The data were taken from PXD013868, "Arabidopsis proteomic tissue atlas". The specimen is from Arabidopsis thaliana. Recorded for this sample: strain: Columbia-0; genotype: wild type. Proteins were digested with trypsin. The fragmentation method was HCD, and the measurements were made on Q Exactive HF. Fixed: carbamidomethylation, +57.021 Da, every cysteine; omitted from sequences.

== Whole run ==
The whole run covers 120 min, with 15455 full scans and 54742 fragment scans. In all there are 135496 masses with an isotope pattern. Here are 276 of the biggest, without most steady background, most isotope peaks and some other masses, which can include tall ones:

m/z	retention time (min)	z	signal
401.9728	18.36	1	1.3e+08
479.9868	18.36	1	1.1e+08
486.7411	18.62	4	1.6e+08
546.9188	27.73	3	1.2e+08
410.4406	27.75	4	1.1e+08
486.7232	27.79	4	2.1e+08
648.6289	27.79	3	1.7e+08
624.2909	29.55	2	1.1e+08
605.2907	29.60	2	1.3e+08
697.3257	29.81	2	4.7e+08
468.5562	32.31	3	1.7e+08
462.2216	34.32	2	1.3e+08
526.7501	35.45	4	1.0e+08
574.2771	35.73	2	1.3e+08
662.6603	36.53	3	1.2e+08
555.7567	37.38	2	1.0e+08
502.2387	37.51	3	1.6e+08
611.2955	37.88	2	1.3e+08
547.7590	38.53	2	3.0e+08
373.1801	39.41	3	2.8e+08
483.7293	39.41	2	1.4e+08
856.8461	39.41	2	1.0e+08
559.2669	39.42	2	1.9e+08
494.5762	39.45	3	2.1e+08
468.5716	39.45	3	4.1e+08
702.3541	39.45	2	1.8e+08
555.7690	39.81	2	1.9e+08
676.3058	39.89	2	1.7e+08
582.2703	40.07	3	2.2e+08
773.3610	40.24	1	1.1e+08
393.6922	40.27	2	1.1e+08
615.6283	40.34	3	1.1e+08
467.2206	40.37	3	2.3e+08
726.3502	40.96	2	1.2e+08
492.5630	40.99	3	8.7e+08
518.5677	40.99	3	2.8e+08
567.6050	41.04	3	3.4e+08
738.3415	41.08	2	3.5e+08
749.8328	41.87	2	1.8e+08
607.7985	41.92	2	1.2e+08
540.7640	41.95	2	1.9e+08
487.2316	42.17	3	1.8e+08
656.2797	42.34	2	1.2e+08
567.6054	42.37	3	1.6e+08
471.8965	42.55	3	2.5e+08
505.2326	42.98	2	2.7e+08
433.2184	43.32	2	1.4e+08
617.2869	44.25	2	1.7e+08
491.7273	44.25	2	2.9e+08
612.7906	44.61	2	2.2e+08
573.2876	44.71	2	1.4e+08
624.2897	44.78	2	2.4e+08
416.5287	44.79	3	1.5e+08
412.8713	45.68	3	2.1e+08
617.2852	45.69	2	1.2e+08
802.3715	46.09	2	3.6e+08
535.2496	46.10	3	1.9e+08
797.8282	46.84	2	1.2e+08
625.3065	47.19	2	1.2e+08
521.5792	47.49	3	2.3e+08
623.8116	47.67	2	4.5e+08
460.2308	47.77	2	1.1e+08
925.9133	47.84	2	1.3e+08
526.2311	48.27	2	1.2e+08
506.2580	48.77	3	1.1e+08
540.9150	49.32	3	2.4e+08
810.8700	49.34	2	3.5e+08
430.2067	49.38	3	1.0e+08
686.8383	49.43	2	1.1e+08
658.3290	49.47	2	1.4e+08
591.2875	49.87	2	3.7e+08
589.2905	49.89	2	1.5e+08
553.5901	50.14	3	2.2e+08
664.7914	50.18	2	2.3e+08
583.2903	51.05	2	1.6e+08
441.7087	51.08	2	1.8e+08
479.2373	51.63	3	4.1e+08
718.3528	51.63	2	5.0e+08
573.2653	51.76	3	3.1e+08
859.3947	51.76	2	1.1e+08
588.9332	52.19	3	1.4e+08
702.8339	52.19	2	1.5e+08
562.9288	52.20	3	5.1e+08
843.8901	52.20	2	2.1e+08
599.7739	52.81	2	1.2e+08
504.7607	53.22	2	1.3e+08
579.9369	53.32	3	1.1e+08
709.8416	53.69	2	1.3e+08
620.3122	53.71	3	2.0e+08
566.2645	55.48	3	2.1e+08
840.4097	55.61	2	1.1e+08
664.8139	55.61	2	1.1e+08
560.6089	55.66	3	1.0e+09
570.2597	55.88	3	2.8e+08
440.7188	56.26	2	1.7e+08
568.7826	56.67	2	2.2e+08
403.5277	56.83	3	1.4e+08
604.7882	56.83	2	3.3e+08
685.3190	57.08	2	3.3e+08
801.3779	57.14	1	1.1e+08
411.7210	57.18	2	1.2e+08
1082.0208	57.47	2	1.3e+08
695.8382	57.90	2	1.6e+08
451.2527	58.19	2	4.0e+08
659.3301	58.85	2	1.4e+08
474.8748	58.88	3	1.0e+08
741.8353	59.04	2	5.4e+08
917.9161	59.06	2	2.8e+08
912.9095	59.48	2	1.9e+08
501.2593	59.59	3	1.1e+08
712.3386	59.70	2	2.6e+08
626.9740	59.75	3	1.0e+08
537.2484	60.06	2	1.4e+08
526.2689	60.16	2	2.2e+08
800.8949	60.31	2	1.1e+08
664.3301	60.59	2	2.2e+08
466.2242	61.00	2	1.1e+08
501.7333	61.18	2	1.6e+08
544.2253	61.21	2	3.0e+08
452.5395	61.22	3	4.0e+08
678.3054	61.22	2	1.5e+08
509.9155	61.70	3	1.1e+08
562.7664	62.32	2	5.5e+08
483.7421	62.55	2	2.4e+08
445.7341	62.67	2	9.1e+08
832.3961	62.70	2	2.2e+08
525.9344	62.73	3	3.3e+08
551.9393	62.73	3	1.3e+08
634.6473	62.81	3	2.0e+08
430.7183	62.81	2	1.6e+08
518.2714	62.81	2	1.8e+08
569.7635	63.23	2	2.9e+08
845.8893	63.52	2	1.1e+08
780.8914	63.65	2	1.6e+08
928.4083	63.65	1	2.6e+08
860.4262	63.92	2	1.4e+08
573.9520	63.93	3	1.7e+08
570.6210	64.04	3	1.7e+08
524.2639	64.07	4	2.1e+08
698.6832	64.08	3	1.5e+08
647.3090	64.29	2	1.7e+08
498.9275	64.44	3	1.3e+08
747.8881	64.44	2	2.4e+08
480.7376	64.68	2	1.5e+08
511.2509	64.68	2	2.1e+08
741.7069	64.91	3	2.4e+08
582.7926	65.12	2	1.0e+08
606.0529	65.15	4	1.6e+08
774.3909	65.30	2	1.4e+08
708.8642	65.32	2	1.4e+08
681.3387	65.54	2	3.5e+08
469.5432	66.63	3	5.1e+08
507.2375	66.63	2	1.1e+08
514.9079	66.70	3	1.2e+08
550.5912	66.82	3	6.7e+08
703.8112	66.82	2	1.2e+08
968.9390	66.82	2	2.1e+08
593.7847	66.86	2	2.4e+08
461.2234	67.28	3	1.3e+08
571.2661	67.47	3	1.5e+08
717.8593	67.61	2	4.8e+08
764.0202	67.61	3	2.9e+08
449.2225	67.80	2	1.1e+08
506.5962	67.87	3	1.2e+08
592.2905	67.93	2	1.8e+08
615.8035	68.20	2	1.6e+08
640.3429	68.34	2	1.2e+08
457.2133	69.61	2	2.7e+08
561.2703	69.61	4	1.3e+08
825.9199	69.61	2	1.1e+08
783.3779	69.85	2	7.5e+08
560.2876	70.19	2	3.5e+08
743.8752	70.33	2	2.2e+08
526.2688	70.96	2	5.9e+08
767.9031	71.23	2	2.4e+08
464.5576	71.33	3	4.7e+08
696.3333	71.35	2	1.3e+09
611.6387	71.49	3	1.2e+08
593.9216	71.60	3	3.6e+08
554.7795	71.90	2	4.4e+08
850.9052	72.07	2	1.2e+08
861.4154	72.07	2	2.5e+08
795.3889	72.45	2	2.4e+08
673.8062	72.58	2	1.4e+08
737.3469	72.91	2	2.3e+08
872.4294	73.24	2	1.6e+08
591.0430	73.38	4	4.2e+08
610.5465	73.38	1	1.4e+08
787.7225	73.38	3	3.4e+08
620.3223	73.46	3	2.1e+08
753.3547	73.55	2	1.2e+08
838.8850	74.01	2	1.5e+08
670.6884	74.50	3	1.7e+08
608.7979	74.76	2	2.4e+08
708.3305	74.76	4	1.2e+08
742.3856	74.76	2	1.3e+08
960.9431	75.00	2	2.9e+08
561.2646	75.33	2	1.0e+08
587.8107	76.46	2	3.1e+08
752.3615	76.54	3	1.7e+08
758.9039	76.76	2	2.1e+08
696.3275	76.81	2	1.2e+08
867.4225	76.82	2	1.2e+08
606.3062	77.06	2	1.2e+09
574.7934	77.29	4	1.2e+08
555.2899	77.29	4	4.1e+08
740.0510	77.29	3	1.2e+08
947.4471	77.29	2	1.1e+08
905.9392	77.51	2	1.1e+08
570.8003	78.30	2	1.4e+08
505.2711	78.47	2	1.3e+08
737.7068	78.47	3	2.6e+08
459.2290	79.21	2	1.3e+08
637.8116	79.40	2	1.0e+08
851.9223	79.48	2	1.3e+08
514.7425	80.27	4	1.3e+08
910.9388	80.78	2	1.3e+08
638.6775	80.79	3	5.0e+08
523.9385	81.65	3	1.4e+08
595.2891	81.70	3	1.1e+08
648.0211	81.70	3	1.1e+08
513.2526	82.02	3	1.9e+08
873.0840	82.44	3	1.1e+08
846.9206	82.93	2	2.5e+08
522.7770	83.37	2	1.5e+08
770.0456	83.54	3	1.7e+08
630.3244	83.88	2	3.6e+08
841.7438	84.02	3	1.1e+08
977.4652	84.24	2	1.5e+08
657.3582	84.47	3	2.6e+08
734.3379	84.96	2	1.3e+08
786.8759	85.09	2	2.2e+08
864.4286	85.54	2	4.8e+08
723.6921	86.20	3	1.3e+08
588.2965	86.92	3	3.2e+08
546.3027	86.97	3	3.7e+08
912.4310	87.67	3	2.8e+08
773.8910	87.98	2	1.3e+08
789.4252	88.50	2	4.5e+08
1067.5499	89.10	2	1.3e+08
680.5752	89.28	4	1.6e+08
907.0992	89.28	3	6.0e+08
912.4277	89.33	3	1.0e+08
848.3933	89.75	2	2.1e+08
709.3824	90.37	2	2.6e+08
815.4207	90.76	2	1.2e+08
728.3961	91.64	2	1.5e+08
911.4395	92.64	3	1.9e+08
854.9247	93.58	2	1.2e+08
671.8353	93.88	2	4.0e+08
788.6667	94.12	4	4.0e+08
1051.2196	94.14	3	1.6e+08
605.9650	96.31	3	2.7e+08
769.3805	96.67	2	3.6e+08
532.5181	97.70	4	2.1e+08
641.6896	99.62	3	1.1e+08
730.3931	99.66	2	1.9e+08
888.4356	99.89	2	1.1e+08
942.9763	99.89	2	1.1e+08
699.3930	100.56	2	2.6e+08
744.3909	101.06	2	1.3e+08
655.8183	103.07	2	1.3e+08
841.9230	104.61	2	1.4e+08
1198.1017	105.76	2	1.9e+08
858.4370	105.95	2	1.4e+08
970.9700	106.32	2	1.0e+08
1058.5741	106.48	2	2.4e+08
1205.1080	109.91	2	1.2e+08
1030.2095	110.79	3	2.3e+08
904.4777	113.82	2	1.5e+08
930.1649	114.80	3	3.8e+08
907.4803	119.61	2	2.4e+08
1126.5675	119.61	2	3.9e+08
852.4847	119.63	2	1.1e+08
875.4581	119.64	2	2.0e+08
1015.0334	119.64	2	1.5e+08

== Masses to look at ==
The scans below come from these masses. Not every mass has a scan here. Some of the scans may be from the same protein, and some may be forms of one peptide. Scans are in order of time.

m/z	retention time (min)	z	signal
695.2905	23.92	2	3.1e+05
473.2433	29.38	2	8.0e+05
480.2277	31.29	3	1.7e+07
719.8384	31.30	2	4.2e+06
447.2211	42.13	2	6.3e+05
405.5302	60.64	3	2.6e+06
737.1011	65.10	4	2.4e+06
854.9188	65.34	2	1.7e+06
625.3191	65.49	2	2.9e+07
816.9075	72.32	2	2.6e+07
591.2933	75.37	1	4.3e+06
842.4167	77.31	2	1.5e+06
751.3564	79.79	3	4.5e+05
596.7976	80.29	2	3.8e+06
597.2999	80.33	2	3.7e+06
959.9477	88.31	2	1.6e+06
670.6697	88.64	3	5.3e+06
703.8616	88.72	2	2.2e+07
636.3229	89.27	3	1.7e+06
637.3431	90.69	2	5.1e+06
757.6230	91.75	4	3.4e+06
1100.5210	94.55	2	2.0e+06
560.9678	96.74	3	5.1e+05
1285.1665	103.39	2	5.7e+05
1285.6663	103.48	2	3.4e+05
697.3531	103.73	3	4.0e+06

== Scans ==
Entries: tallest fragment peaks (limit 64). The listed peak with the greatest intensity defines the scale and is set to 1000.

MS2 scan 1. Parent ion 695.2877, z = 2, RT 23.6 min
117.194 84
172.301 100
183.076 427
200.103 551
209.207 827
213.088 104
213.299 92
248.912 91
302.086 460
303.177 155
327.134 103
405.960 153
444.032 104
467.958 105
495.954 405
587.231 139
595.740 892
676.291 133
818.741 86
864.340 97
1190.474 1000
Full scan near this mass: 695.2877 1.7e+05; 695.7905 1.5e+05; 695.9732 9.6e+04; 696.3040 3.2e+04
Candidate: AQPDNGMDEEQR
Match probability: 0.90
Protein: Protein RRC1 (RRC1, Q9C5J3)
Ions assigned: 303.18: y2+ +QR, 676.29: y5+ +DEE, 1190.47: y10+, 595.74: y10++, 200.10: b2+ +AQ, 587.23: y10-NH3++, 183.08: b2-NH3+, 213.09: int(PD)

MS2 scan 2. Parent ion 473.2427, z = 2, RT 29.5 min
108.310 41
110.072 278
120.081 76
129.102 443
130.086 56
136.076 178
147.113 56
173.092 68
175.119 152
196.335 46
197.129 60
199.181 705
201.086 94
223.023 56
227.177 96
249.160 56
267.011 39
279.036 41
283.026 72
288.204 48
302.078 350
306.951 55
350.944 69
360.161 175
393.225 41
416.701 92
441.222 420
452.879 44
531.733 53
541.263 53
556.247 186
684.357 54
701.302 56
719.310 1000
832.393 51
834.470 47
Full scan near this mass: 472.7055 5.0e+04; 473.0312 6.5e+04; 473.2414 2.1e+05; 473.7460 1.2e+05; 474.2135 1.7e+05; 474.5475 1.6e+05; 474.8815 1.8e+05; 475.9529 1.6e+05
Candidate: LIYDHER
Match probability: 0.99
Protein: Type IV inositol polyphosphate 5-phosphatase 3 (IP5P3, Q8H0Z6)
Ions assigned: 175.12: y1+ +R, 441.22: y3+ +HE, 556.25: y4+ +D, 719.31: y5+ +Y, 360.16: y5++, 832.39: y6+ +I, 416.70: y6++, 227.18: b2+ +LI, 701.30: y5-H2O+, 199.18: a2+, 110.07: Imm-H, 136.08: Imm-Y

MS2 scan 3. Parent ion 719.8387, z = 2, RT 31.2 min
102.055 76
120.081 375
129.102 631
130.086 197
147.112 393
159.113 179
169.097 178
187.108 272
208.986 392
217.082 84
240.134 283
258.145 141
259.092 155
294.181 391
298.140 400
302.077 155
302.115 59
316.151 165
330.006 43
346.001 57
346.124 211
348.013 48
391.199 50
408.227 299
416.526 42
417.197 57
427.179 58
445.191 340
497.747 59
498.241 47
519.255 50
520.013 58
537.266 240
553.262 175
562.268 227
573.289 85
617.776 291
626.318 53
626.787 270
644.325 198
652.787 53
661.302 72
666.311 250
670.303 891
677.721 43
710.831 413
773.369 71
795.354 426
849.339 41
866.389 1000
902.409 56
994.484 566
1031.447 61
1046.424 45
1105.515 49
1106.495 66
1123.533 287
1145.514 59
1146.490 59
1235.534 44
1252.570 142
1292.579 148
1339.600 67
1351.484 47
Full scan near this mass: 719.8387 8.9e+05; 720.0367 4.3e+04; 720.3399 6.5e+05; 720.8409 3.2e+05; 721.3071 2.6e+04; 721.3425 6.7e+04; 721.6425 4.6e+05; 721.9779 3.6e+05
Candidate: VSEEKAEEENFK
Match probability: 0.99
Protein: Probably inactive leucine-rich repeat receptor-like protein kinase At5g48380 (At5g48380, Q9ASS4)
Ions assigned: 147.11: y1+ +K, 294.18: y2+ +F, 408.23: y3+ +N, 537.27: y4+ +E, 666.31: y5+ +E, 795.35: y6+ +E, 866.39: y7+ +A, 994.48: y8+ +K, 497.75: y8++, 1123.53: y9+ +E, 562.27: y9++, 1252.57: y10+ +E, 626.79: y10++, 1339.60: y11+ +S, 670.30: y11++, 187.11: b2+ +VS, 316.15: b3+ +E, 445.19: b4+ +E, 573.29: b5+ +K, 644.33: b6+ +A, 773.37: b7+ +E, 902.41: b8+ +E, 1031.45: b9+ +E, 1292.58: b11+ +NF, 129.10: y1-H2O+, 130.09: y1-NH3+, 391.20: y3-NH3+, 519.26: y4-H2O+, 1105.52: y9-H2O+, 1106.50: y9-NH3+, 553.26: y9-H2O++, 1235.53: y10-NH3+, 617.78: y10-H2O++, 661.30: y11-H2O++, 169.10: b2-H2O+, 298.14: b3-H2O+, 427.18: b4-H2O+, 626.32: b6-H2O+, 159.11: a2+, 417.20: a4+, 710.83: precursor-H2O++, 217.08: int(SE), 240.13: int(EK-H2O), 258.15: int(EK), 259.09: int(EE), 346.12: int(SEE), 102.06: Imm-E, 120.08: Imm-F

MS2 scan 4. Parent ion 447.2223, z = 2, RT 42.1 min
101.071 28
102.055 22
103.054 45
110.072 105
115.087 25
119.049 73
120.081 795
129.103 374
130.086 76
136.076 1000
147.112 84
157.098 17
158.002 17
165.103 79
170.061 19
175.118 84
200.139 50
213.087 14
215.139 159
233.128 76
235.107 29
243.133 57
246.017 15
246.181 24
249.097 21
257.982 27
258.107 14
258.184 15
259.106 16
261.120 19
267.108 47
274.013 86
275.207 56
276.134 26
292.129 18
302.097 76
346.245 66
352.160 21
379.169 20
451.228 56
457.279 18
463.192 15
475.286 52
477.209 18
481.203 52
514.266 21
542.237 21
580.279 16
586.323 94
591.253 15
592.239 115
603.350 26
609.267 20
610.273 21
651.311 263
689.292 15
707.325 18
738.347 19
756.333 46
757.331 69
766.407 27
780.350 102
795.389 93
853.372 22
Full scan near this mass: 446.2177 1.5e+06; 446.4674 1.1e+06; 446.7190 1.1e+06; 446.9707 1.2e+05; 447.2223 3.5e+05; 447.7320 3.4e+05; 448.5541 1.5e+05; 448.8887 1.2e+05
Candidate: IEAEFER
Match probability: 0.70
Protein: Trans-Golgi network-localized SYP41-interacting protein 1 (TNO1, F4I9A2), if the peptide is right
Ions assigned: 175.12: y1+ +R, 451.23: y3+ +FE, 651.31: y5+ +AE, 780.35: y6+ +E, 243.13: b2+ +IE, 215.14: a2+, 102.06: Imm-E, 120.08: Imm-F
Probably mixed in: FQEHVDPYYQEAKK/4 at m/z 446.22, with 147.11: y1+, 275.21: y2+, 276.13: b2+, 346.25: y3+, 475.29: y4+, 542.24: b4+, 756.33: b6+, 766.41: y6+

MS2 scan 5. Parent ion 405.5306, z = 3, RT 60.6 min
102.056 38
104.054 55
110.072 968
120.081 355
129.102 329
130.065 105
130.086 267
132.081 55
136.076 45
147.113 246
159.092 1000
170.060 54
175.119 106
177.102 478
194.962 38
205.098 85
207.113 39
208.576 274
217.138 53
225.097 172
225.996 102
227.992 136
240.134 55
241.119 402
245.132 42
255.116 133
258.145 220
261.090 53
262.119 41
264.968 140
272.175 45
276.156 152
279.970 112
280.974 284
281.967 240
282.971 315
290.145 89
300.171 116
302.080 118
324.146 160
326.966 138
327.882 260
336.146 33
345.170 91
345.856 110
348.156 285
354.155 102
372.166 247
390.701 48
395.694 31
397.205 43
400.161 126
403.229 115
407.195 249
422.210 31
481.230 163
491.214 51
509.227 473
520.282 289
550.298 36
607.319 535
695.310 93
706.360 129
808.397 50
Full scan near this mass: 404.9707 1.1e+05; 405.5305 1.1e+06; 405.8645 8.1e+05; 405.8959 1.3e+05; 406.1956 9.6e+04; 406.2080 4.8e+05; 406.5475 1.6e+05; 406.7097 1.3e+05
Candidate: HSFHWLMEK
Match probability: 0.99
Protein: Acetyl-CoA carboxylase 2 (ACC2, F4I1L3)
Ions assigned: 147.11: y1+ +K, 276.16: y2+ +E, 407.20: y3+ +M, 520.28: y4+ +L, 706.36: y5+ +W, 422.21: y6++ +H, 225.10: b2+ +HS, 372.17: b3+ +F, 509.23: b4+ +H, 255.12: b4++, 695.31: b5+ +W, 348.16: b5++, 808.40: b6+ +L, 129.10: y1-H2O+, 130.09: y1-NH3+, 258.15: y2-H2O+, 345.17: y5-NH3++, 354.16: b3-H2O+, 491.21: b4-H2O+, 395.69: b6-H2O++, 481.23: a4+, 217.14: int(LM-CO), 245.13: int(LM), 261.09: int(ME), 272.18: int(WL-CO), 300.17: int(WL), 324.15: int(HW), 102.06: Imm-E, 104.05: Imm-M, 110.07: Imm-H, 120.08: Imm-F, 159.09: Imm-W

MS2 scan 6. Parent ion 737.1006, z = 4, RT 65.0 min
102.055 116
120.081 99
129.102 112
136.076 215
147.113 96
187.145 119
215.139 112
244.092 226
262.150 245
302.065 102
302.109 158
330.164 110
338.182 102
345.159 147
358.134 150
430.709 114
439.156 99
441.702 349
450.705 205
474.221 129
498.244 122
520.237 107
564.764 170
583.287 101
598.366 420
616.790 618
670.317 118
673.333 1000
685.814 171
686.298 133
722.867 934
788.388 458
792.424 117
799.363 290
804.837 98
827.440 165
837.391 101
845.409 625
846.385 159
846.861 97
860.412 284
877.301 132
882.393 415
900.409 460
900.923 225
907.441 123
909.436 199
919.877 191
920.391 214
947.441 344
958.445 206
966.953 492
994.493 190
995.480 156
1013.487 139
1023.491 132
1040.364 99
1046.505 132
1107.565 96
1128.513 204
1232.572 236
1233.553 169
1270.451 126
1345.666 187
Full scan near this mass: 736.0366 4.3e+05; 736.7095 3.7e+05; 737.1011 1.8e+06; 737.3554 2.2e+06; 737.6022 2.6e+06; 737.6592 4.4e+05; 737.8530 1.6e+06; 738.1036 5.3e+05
Candidate: ISHSTGSETLDQNMVLGEVSPKDEESR
Match probability: 0.99
Protein: Uncharacterized protein T2E22.5 (T2E22.5, Q9C7B4)
Ions assigned: 262.15: y2+ +SR, 520.24: y4+ +EE, 860.41: y7+ +PKD, 430.71: y7++, 947.44: y8+ +S, 474.22: y8++, 1046.51: y9+ +V, 1232.57: y11+ +GE, 616.79: y11++, 1345.67: y12+ +L, 673.33: y12++, 722.87: y13++ +V, 788.39: y14++ +M, 845.41: y15++ +N, 909.44: y16++ +Q, 966.95: y17++ +D, 1023.49: y18++ +L, 338.18: b3+ +ISH, 583.29: b6+ +STG, 670.32: b7+ +S, 799.36: b8+ +E, 900.41: b9+ +T, 450.71: b9++, 1013.49: b10+ +L, 1128.51: b11+ +D, 564.76: b11++, 685.81: b13++ +QN, 900.92: y16-NH3++, 958.45: y17-NH3++, 882.39: b9-H2O+, 441.70: b9-H2O++, 995.48: b10-H2O+, 498.24: b10-H2O++, 187.15: int(TL-CO), 215.14: int(TL), 244.09: int(DQ), 330.16: int(TLD), 345.16: int(NMV), 358.13: int(DQN), 686.30: int(PKDEES), 102.06: Imm-E

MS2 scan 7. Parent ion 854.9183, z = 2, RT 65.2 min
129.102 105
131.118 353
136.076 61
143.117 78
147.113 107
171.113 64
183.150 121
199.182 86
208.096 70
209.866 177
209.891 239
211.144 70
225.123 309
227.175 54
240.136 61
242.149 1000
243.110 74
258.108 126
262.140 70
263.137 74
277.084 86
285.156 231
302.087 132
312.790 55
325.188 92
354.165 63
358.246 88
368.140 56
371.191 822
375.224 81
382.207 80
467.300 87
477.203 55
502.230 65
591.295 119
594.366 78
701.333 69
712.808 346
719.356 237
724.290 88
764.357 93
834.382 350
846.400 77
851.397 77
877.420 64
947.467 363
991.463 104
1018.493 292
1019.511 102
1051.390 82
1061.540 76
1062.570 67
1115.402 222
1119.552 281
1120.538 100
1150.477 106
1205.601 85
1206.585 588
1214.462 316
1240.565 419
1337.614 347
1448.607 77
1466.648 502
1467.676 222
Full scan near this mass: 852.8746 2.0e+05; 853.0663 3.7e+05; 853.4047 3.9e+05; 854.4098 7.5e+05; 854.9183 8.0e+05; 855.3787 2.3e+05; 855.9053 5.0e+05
Candidate: LQEMSTALDQSELDK with an M+1 precursor
Match probability: 0.90
Protein: Trans-Golgi network-localized SYP41-interacting protein 1 (TNO1, F4I9A2)
Ions assigned: 147.11: y1+ +K, 262.14: y2+ +D, 375.22: y3+ +L, 591.30: y5+ +SE, 719.36: y6+ +Q, 834.38: y7+ +D, 947.47: y8+ +L, 1018.49: y9+ +A, 1119.55: y10+ +T, 1206.59: y11+ +S, 1337.61: y12+ +M, 1466.65: y13+ +E, 242.15: b2+ +LQ, 371.19: b3+ +E, 502.23: b4+ +M, 129.10: y1-H2O+, 225.12: b2-NH3+, 354.17: b3-NH3+, 258.11: int(QE)

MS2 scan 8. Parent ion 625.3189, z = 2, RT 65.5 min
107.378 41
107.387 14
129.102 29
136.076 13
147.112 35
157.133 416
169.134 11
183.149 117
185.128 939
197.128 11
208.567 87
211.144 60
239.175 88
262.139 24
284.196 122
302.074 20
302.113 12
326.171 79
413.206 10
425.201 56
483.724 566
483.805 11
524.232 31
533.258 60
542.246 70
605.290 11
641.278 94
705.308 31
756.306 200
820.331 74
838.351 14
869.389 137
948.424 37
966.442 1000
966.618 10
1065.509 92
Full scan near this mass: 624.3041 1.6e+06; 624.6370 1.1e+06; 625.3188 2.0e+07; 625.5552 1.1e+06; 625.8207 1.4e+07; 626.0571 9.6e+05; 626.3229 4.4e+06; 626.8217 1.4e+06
Candidate: ALVPLDSEYDK
Match probability: 0.99
Protein: Uncharacterized protein T2E22.5 (T2E22.5, Q9C7B4)
Ions assigned: 147.11: y1+ +K, 262.14: y2+ +D, 425.20: y3+ +Y, 641.28: y5+ +SE, 756.31: y6+ +D, 869.39: y7+ +L, 966.44: y8+ +P, 483.72: y8++, 1065.51: y9+ +V, 533.26: y9++, 185.13: b2+ +AL, 284.20: b3+ +V, 129.10: y1-H2O+, 948.42: y8-H2O+, 157.13: a2+, 169.13: int(VP-CO), 183.15: int(PL-CO), 197.13: int(VP), 211.14: int(PL), 326.17: int(PLD), 413.21: int(PLDS), 542.25: int(PLDSE), 705.31: int(PLDSEY), 136.08: Imm-Y

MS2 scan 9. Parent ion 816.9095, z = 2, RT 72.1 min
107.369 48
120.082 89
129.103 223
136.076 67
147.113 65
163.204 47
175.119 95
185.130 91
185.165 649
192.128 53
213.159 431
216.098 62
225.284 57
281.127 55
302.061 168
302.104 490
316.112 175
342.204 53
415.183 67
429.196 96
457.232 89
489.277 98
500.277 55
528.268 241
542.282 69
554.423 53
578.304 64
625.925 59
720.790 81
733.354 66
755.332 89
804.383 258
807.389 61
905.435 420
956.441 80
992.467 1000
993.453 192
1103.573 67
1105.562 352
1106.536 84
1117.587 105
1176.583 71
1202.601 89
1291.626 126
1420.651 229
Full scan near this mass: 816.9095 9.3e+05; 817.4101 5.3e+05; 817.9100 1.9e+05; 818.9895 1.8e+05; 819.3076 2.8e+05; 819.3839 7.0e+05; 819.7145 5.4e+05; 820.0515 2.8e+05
Candidate: LVEDALSTAEDNISR
Match probability: 0.99
Protein: Trans-Golgi network-localized SYP41-interacting protein 1 (TNO1, F4I9A2)
Ions assigned: 175.12: y1+ +R, 489.28: y4+ +NIS, 733.35: y6+ +ED, 804.38: y7+ +A, 905.44: y8+ +T, 992.47: y9+ +S, 1105.56: y10+ +L, 1176.58: y11+ +A, 1291.63: y12+ +D, 1420.65: y13+ +E, 213.16: b2+ +LV, 342.20: b3+ +E, 457.23: b4+ +D, 528.27: b5+ +A, 185.17: a2+, 500.28: a5+, 185.13: int(AL), 415.18: int(VEDA), 429.20: int(EDAL)

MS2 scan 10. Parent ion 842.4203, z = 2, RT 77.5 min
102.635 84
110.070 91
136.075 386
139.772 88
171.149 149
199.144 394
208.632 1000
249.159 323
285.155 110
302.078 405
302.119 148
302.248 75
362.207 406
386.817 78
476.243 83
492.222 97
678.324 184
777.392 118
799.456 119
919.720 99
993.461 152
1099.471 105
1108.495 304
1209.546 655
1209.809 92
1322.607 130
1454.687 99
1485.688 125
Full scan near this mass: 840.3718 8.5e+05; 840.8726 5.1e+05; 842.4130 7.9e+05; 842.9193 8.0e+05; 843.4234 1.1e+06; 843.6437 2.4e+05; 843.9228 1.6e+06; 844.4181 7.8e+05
Candidate: VVYLTDTDVSVGEMR
Match probability: 0.99
Protein: Dirigent protein (AT9943_LOCUS21107, A0A7G2FCZ9)
Ions assigned: 492.22: y4+, 678.32: y6+ +SV, 777.39: y7+ +V, 993.46: y9+ +TD, 1108.50: y10+ +D, 1209.55: y11+ +T, 1485.69: y13+ +YL, 199.14: b2+ +VV, 362.21: b3+ +Y, 171.15: a2+, 136.08: Imm-Y

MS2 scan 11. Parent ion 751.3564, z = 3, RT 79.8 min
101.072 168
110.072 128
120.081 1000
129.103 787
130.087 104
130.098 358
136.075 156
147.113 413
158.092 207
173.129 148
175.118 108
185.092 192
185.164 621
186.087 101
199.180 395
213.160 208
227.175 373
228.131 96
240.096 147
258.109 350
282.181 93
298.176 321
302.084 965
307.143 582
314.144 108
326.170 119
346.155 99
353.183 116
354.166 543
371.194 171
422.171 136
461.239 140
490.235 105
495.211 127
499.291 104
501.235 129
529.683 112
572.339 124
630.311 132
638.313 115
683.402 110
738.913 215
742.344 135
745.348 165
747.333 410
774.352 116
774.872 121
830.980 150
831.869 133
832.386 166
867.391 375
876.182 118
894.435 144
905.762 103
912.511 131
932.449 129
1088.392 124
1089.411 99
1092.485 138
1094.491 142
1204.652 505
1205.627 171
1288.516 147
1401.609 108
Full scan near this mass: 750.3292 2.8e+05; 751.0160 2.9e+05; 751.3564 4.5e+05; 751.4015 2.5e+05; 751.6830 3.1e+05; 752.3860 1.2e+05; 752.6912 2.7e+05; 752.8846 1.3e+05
Candidate: QELFAN[Deamidated]NLDLCGKPLDDCK with an M+1 precursor
Match probability: 0.60
Runners-up: QELFANN[Deamidated]LDLCGKPLDDCK with an M+1 precursor (prob. 0.25)
Protein: Probably inactive leucine-rich repeat receptor-like protein kinase At5g48380 (At5g48380, Q9ASS4)
Ions assigned, assuming the first: 147.11: y1+ +K, 307.14: y2+ +C, 422.17: y3+ +D, 747.33: y6+ +PLD, 932.45: y8+ +GK, 1092.49: y9+ +C, 774.35: y13++, 831.87: y14++ +N[Deamidated], 867.39: y15++ +A, 258.11: b2+ +QE, 371.19: b3+ +L, 129.10: y1-H2O+, 130.09: y1-NH3+, 240.10: b2-H2O+, 353.18: b3-H2O+, 354.17: b3-NH3+, 501.24: b4-NH3+, 101.07: a1+, 745.35: precursor-NH3+++, 326.17: int(PLD), 346.16: int(CGK), 461.24: int(ELFA), 120.08: Imm-F

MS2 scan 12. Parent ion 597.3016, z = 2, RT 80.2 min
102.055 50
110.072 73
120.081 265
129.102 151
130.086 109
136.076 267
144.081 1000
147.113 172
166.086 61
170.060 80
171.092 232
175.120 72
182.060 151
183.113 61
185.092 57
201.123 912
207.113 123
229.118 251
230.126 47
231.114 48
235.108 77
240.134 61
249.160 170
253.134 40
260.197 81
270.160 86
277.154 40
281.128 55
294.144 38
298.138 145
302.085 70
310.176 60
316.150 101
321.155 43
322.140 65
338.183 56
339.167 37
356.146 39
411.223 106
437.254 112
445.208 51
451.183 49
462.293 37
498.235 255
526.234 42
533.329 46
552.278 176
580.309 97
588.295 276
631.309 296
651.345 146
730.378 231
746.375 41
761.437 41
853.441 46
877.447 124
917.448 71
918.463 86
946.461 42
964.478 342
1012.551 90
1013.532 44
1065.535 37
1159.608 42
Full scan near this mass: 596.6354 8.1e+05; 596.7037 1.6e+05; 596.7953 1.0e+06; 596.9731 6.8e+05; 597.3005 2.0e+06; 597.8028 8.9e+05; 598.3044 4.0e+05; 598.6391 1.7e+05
Candidate: DLSFVGYTYK with an M+1 precursor
Match probability: 0.99
Protein: non-specific serine/threonine protein kinase (At4g33080, Q8GUH5)
Ions assigned: 147.11: y1+ +K, 310.18: y2+ +Y, 411.22: y3+ +T, 631.31: y5+ +GY, 730.38: y6+ +V, 877.45: y7+ +F, 964.48: y8+ +S, 229.12: b2+ +DL, 316.15: b3+ +S, 129.10: y1-H2O+, 130.09: y1-NH3+, 946.46: y8-H2O+, 298.14: b3-H2O+, 445.21: b4-H2O+, 201.12: a2+, 207.11: int(SF-CO), 235.11: int(SF), 322.14: int(GYT), 120.08: Imm-F, 136.08: Imm-Y

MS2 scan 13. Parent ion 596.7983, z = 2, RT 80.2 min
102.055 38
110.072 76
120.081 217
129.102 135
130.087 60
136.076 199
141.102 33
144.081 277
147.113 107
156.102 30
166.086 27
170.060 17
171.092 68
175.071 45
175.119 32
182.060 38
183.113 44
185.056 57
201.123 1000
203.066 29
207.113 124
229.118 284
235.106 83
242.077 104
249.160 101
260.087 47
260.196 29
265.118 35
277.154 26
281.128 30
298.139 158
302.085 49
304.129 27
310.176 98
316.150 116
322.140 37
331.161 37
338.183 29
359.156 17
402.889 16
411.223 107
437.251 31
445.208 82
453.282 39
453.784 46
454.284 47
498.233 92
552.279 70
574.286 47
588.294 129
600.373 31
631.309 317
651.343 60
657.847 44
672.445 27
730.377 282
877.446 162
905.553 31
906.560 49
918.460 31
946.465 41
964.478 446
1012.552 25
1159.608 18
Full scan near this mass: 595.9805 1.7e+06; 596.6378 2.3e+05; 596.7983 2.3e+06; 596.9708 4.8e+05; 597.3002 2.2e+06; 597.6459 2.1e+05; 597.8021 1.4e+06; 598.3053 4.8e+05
Candidate: DLSFVGYTYK
Match probability: 0.99
Protein: non-specific serine/threonine protein kinase (At4g33080, Q8GUH5)
Ions assigned: 147.11: y1+ +K, 310.18: y2+ +Y, 411.22: y3+ +T, 574.29: y4+ +Y, 631.31: y5+ +G, 730.38: y6+ +V, 877.45: y7+ +F, 964.48: y8+ +S, 229.12: b2+ +DL, 316.15: b3+ +S, 129.10: y1-H2O+, 130.09: y1-NH3+, 946.47: y8-H2O+, 298.14: b3-H2O+, 445.21: b4-H2O+, 201.12: a2+, 207.11: int(SF-CO), 235.11: int(SF), 265.12: int(YT), 304.13: int(GYT-H2O), 322.14: int(GYT), 120.08: Imm-F, 136.08: Imm-Y

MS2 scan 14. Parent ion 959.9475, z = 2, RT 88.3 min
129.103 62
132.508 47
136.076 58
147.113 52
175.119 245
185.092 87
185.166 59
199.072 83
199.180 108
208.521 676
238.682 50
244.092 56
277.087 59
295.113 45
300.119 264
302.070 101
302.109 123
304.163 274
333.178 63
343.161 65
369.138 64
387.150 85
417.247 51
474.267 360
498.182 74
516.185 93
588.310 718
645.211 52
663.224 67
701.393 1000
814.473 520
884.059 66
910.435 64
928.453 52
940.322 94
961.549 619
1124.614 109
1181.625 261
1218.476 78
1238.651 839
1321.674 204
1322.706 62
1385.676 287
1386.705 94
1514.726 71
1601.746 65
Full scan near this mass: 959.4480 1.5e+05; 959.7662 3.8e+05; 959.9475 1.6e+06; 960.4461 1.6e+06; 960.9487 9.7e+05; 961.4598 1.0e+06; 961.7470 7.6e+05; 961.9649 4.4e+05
Candidate: ESTSEM[Oxidation]GGYFILNGIER
Match probability: 0.99
Protein: DNA-directed RNA polymerase I subunit 2 (NRPA2, F4I366)
Ions assigned: 175.12: y1+ +R, 304.16: y2+ +E, 417.25: y3+ +I, 474.27: y4+ +G, 588.31: y5+ +N, 701.39: y6+ +L, 814.47: y7+ +I, 961.55: y8+ +F, 1124.61: y9+ +Y, 1181.63: y10+ +G, 1238.65: y11+ +G, 1385.68: y12+ +M[Oxidation], 1514.73: y13+ +E, 1601.75: y14+ +S, 1218.48: b11+, 199.07: b2-H2O+, 300.12: b3-H2O+, 387.15: b4-H2O+, 516.19: b5-H2O+, 663.22: b6-H2O+, 940.32: b9-H2O+, 277.09: int(EM[Oxidation]), 136.08: Imm-Y

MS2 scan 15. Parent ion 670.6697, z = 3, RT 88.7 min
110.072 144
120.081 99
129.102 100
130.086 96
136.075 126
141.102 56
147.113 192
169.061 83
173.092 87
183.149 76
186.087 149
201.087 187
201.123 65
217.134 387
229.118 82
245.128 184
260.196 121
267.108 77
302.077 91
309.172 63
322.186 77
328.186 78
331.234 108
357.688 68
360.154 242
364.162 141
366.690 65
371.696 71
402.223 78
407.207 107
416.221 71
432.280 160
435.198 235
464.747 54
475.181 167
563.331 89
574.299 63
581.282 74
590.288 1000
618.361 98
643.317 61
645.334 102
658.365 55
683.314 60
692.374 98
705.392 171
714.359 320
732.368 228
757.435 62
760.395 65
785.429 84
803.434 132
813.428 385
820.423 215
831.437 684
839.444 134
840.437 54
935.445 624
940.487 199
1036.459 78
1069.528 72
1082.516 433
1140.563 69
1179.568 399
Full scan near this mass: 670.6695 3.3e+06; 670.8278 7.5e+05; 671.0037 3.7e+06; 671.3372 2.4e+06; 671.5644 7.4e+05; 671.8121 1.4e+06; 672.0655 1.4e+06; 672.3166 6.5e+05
Candidate: APEHPISVPFDDSWTALK
Match probability: 0.99
Protein: Probable carboxylesterase 12 (CXE12, Q9SMN0)
Ions assigned: 147.11: y1+ +K, 260.20: y2+ +L, 331.23: y3+ +A, 432.28: y4+ +T, 618.36: y5+ +W, 705.39: y6+ +S, 820.42: y7+ +D, 935.45: y8+ +D, 1082.52: y9+ +F, 1179.57: y10+ +P, 590.29: y10++, 435.20: b4+, 645.33: b6+ +PI, 732.37: b7+ +S, 366.69: b7++, 831.44: b8+ +V, 416.22: b8++, 464.75: b9++ +P, 129.10: y1-H2O+, 130.09: y1-NH3+, 581.28: y10-H2O++, 714.36: b7-H2O+, 813.43: b8-H2O+, 141.10: a2+, 173.09: int(TA), 201.12: int(IS), 217.13: int(PF-CO), 245.13: int(PF), 267.11: int(EH), 360.15: int(PFD), 364.16: int(PEH), 475.18: int(PFDD), 574.30: int(PEHPI), 110.07: Imm-H, 120.08: Imm-F

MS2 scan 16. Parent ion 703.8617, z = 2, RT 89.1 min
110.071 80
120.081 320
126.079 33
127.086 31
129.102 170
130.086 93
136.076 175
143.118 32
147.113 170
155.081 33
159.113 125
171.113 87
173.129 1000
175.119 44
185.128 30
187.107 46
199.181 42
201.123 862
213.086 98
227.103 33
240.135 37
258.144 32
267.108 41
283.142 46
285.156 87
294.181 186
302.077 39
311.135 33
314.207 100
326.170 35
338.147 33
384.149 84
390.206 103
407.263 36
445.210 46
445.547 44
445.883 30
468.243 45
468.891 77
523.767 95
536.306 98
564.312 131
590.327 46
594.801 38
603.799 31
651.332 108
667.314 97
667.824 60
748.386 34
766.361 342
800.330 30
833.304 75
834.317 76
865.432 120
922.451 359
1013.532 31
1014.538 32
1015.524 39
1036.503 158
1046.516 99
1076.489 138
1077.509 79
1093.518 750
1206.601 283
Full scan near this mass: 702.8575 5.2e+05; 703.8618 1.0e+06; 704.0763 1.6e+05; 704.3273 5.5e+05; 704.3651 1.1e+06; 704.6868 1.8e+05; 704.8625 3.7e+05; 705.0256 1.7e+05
Candidate: SLLGNGVDDEIFK
Match probability: 0.99
Protein: Probably inactive leucine-rich repeat receptor-like protein kinase At5g48380 (At5g48380, Q9ASS4)
Ions assigned: 147.11: y1+ +K, 294.18: y2+ +F, 407.26: y3+ +I, 536.31: y4+ +E, 651.33: y5+ +D, 766.36: y6+ +D, 865.43: y7+ +V, 922.45: y8+ +G, 1036.50: y9+ +N, 1093.52: y10+ +G, 1206.60: y11+ +L, 603.80: y11++, 201.12: b2+ +SL, 314.21: b3+ +L, 129.10: y1-H2O+, 130.09: y1-NH3+, 1076.49: y10-NH3+, 594.80: y11-H2O++, 468.24: b5-NH3+, 173.13: a2+, 143.12: int(LG-CO), 171.11: int(LG), 285.16: int(LGN), 120.08: Imm-F

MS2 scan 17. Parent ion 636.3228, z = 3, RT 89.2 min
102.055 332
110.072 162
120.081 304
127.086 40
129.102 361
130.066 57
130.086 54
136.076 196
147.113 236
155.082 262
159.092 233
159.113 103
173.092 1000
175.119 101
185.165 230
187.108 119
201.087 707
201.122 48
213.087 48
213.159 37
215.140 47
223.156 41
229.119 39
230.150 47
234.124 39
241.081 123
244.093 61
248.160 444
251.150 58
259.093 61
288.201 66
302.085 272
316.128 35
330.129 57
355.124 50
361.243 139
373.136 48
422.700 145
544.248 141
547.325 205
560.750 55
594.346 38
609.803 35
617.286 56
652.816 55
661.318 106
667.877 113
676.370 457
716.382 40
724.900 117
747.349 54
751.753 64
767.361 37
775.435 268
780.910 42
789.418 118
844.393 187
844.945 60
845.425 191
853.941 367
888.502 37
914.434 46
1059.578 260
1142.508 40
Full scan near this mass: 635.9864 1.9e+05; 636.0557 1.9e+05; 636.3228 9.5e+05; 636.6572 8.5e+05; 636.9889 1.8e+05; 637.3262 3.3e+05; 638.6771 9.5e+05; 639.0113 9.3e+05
Candidate: AEEENFKGNLVEWITK
Match probability: 0.99
Protein: Probably inactive leucine-rich repeat receptor-like protein kinase At5g48380 (At5g48380, Q9ASS4)
Ions assigned: 147.11: y1+ +K, 248.16: y2+ +T, 361.24: y3+ +I, 547.33: y4+ +W, 676.37: y5+ +E, 775.44: y6+ +V, 1059.58: y9+ +GNL, 594.35: y10++ +K, 667.88: y11++ +F, 724.90: y12++ +N, 789.42: y13++ +E, 853.94: y14++ +E, 201.09: b2+ +AE, 330.13: b3+ +E, 129.10: y1-H2O+, 130.09: y1-NH3+, 230.15: y2-H2O+, 716.38: y12-NH3++, 780.91: y13-NH3++, 844.95: y14-H2O++, 845.43: y14-NH3++, 173.09: a2+, 185.17: int(LV-CO), 201.12: int(VE-CO), 213.16: int(LV), 215.14: int(IT), 229.12: int(VE), 241.08: int(EE-H2O), 244.09: int(EN), 259.09: int(EE), 316.13: int(EW), 355.12: int(EEN-H2O), 373.14: int(EEN), 102.06: Imm-E, 120.08: Imm-F, 159.09: Imm-W

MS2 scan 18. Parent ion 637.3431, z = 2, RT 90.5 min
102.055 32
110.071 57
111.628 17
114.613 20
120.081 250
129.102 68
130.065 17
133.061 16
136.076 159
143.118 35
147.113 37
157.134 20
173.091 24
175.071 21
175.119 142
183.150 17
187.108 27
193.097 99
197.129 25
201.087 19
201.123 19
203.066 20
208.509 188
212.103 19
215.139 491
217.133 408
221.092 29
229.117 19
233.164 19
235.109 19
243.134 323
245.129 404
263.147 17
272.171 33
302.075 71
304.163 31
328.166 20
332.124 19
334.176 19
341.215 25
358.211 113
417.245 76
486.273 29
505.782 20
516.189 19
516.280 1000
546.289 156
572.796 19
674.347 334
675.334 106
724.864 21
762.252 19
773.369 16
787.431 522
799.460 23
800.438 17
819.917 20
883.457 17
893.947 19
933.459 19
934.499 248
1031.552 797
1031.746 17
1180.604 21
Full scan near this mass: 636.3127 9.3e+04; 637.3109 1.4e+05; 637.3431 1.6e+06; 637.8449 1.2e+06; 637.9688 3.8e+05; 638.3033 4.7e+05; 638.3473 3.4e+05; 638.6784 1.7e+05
Candidate: IEPFLQELER
Match probability: 0.99
Protein: Uncharacterized protein (AXX17_At2g15340, A0A178VVV6)
Ions assigned: 175.12: y1+ +R, 304.16: y2+ +E, 417.25: y3+ +L, 546.29: y4+ +E, 674.35: y5+ +Q, 787.43: y6+ +L, 934.50: y7+ +F, 1031.55: y8+ +P, 516.28: y8++, 243.13: b2+ +IE, 215.14: a2+, 217.13: int(PF-CO), 245.13: int(PF), 358.21: int(PFL), 486.27: int(PFLQ), 102.06: Imm-E, 120.08: Imm-F

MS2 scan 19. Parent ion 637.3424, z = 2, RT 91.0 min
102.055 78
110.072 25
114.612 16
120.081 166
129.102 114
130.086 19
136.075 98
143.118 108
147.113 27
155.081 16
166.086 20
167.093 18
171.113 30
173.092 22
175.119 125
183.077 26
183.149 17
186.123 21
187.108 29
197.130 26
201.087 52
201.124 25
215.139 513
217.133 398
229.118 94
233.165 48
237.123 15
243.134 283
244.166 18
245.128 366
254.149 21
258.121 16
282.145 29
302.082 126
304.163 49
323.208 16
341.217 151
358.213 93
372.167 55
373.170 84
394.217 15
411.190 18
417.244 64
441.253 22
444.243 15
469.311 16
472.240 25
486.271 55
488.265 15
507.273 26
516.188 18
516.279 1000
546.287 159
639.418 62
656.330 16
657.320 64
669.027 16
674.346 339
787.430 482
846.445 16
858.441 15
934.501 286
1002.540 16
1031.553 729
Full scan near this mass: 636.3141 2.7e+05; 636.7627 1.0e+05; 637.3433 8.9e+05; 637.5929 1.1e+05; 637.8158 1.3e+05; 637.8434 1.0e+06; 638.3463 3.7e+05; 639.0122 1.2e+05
Same precursor as scan 18. Recurring here: that scan's y2+, y3+, y4+, y5+, y6+, y7+, y8+ and y8++.
Candidate: IEPFLQELER
Match probability: 0.99
Protein: Uncharacterized protein (AXX17_At2g15340, A0A178VVV6)
Ions assigned: 175.12: y1+ +R, 304.16: y2+ +E, 417.24: y3+ +L, 546.29: y4+ +E, 674.35: y5+ +Q, 787.43: y6+ +L, 394.22: y6++, 934.50: y7+ +F, 1031.55: y8+ +P, 516.28: y8++, 243.13: b2+ +IE, 656.33: y5-H2O+, 657.32: y5-NH3+, 507.27: y8-H2O++, 215.14: a2+, 217.13: int(PF-CO), 245.13: int(PF), 358.21: int(PFL), 486.27: int(PFLQ), 102.06: Imm-E, 120.08: Imm-F

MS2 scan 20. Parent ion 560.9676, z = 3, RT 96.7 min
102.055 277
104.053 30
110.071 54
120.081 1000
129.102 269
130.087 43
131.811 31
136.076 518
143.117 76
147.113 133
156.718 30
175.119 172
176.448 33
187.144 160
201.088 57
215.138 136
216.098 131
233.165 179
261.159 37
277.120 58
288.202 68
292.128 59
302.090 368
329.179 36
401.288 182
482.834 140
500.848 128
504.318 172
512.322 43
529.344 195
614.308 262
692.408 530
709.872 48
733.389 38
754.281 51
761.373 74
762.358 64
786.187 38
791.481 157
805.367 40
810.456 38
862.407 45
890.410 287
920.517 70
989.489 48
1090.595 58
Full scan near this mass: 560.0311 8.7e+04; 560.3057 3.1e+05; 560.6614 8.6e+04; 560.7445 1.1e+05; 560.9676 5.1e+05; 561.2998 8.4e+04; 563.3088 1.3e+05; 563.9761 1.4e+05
Candidate: QRPTMFEVYQLLR
Match probability: 0.99
Protein: Probably inactive leucine-rich repeat receptor-like protein kinase At5g48380 (At5g48380, Q9ASS4)
Ions assigned: 175.12: y1+ +R, 288.20: y2+ +L, 401.29: y3+ +L, 529.34: y4+ +Q, 692.41: y5+ +Y, 791.48: y6+ +V, 920.52: y7+ +E, 614.31: b5+, 761.37: b6+ +F, 890.41: b7+ +E, 989.49: b8+ +V, 512.32: y4-NH3+, 277.12: int(FE), 292.13: int(YQ), 102.06: Imm-E, 104.05: Imm-M, 120.08: Imm-F, 136.08: Imm-Y

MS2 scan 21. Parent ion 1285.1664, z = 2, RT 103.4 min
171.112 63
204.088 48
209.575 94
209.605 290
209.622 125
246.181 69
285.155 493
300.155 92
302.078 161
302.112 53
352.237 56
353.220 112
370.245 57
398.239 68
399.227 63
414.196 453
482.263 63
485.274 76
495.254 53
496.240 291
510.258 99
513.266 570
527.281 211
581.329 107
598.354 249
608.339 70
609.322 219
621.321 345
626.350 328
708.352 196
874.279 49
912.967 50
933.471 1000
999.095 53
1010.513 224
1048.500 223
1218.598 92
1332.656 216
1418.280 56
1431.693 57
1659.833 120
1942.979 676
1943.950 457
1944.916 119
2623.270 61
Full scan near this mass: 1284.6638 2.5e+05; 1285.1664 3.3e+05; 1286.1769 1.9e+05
Candidate: INGIEVPSVDLVNGLDPQSPYDVK with an M+1 precursor
Match probability: 0.99
Protein: Trans-Golgi network-localized SYP41-interacting protein 1 (TNO1, F4I9A2)
Ions assigned: 246.18: y2+ +VK, 621.32: y5+ +PYD, 708.35: y6+ +S, 933.47: y8+ +PQ, 1048.50: y9+ +D, 1218.60: y11+ +GL, 1332.66: y12+ +N, 1431.69: y13+ +V, 1659.83: y15+ +DL, 1942.98: y18+ +PSV, 285.16: b3+ +ING, 398.24: b4+ +I, 527.28: b5+ +E, 626.35: b6+ +V, 510.26: b5-NH3+, 608.34: b6-H2O+, 609.32: b6-NH3+, 370.25: a4+, 598.35: a6+, 171.11: int(GI), 300.16: int(GIE), 414.20: int(NGIE)

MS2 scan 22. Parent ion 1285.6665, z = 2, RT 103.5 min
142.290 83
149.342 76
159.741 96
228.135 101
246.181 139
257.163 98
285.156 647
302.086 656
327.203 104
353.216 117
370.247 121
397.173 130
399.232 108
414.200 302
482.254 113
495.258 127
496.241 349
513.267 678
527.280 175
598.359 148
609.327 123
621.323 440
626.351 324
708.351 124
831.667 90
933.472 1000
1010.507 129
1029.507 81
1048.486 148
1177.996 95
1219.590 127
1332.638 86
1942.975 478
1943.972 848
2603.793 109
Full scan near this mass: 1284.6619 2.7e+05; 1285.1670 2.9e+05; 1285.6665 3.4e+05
Candidate: INGIEVPSVDLVNGLDPQSPYDVK with an M+2 precursor
Match probability: 0.90
Protein: Trans-Golgi network-localized SYP41-interacting protein 1 (TNO1, F4I9A2)
Ions assigned: 246.18: y2+ +VK, 621.32: y5+ +PYD, 708.35: y6+ +S, 933.47: y8+ +PQ, 1048.49: y9+ +D, 1332.64: y12+ +NGL, 1942.98: y18+, 228.14: b2+ +IN, 285.16: b3+ +G, 527.28: b5+ +IE, 626.35: b6+ +V, 609.33: b6-NH3+, 257.16: a3+, 598.36: a6+, 327.20: int(LVN), 414.20: int(NGIE), 1943.97: y18+ iso1

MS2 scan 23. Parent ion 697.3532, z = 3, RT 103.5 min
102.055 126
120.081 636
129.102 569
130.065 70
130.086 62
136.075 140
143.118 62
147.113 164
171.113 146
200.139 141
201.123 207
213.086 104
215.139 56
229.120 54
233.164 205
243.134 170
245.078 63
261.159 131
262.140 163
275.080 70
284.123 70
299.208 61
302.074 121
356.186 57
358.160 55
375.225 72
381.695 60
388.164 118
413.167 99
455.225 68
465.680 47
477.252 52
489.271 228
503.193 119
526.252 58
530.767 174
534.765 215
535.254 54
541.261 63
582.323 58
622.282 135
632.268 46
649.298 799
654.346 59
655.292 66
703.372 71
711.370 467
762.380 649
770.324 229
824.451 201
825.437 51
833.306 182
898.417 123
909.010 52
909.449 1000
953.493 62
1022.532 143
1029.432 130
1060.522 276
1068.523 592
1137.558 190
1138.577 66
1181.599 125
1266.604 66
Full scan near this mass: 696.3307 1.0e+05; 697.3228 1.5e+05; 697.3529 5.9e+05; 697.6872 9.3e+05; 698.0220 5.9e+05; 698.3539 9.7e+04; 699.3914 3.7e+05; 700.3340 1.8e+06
Candidate: VAKPADEIEDIFICNLDK
Match probability: 0.99
Protein: Transcriptional coactivator p15 (PC4) C-terminal domain-containing protein (At5g09240, A0A178UFH2)
Ions assigned: 147.11: y1+ +K, 262.14: y2+ +D, 375.23: y3+ +L, 489.27: y4+ +N, 649.30: y5+ +C, 762.38: y6+ +I, 381.70: y6++, 909.45: y7+ +F, 455.23: y7++, 1022.53: y8+ +I, 1137.56: y9+ +D, 1266.60: y10+ +E, 171.11: b2+ +VA, 299.21: b3+ +K, 582.32: b6+ +PAD, 711.37: b7+ +E, 356.19: b7++, 824.45: b8+ +I, 953.49: b9+ +E, 477.25: b9++, 1068.52: b10+ +D, 534.77: b10++, 1181.60: b11+ +I, 129.10: y1-H2O+, 130.09: y1-NH3+, 632.27: y5-NH3+, 526.25: b10-NH3++, 143.12: a2+, 200.14: int(AK), 201.12: int(DI-CO), 215.14: int(EI-CO), 229.12: int(DI), 233.16: int(IF-CO), 243.13: int(EI), 245.08: int(DE), 261.16: int(IF), 275.08: int(CN), 284.12: int(PAD), 358.16: int(DEI), 388.16: int(ICN), 413.17: int(PADE), 503.19: int(CNLD), 655.29: int(PADEIE), 102.06: Imm-E, 120.08: Imm-F

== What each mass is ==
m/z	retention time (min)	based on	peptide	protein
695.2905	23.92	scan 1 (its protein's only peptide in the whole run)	AQPDNGMDEEQR	RRC1 (rests on one peptide)
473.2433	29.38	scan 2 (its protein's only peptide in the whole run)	LIYDHER	IP5P3 (rests on one peptide)
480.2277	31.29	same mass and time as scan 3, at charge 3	VSEEKAEEENFK	At5g48380
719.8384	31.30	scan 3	VSEEKAEEENFK	At5g48380
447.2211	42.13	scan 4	IEAEFER (uncertain)	TNO1, if the peptide is right
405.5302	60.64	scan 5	HSFHWLMEK	ACC2
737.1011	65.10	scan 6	ISHSTGSETLDQNMVLGEVSPKDEESR	T2E22.5
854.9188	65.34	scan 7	LQEMSTALDQSELDK with an M+1 precursor	TNO1
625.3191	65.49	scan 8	ALVPLDSEYDK	T2E22.5
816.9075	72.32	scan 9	LVEDALSTAEDNISR	TNO1
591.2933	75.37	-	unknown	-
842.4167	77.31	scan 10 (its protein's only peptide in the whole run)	VVYLTDTDVSVGEMR	Dirigent protein (A0A7G2FCZ9) (rests on one peptide)
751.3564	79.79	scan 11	QELFAN[Deamidated]NLDLCGKPLDDCK with an M+1 precursor (uncertain)	At5g48380
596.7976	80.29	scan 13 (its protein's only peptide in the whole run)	DLSFVGYTYK	non-specific serine/threonine protein kinase (Q8GUH5) (rests on one peptide)
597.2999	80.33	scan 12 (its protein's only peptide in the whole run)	DLSFVGYTYK with an M+1 precursor	non-specific serine/threonine protein kinase (Q8GUH5) (rests on one peptide)
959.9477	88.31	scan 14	ESTSEM[Oxidation]GGYFILNGIER	NRPA2
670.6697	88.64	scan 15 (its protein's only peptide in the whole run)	APEHPISVPFDDSWTALK	CXE12 (rests on one peptide)
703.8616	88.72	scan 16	SLLGNGVDDEIFK	At5g48380
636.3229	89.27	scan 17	AEEENFKGNLVEWITK	At5g48380
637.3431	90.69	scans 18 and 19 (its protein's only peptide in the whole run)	IEPFLQELER	Uncharacterized protein (A0A178VVV6) (rests on one peptide)
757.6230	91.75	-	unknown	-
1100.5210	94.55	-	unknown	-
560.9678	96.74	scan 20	QRPTMFEVYQLLR	At5g48380
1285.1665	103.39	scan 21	INGIEVPSVDLVNGLDPQSPYDVK with an M+1 precursor	TNO1
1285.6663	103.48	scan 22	INGIEVPSVDLVNGLDPQSPYDVK with an M+2 precursor	TNO1
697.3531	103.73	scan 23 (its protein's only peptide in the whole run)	VAKPADEIEDIFICNLDK	Transcriptional coactivator p15 (PC4) C-terminal domain-containing protein (A0A178UFH2) (rests on one peptide)

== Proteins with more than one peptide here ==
- Scans 3, 11, 16, 17 and 20: 5 peptides of Probably inactive leucine-rich repeat receptor-like protein kinase At5g48380 (At5g48380, Q9ASS4). These scans cover residues 200-218, 513-533, 547-559 and 575-587 of its 620 residues.
- Scans 6 and 8: 2 peptides of Uncharacterized protein T2E22.5 (T2E22.5, Q9C7B4). These scans cover residues 113-123 and 302-328 of its 674 residues.
- Scans 7, 9, 21 and 22: 3 peptides of Trans-Golgi network-localized SYP41-interacting protein 1 (TNO1, F4I9A2). These scans cover residues 430-444, 882-896 and 1459-1482 of its 1767 residues. Scan 4 may belong here too.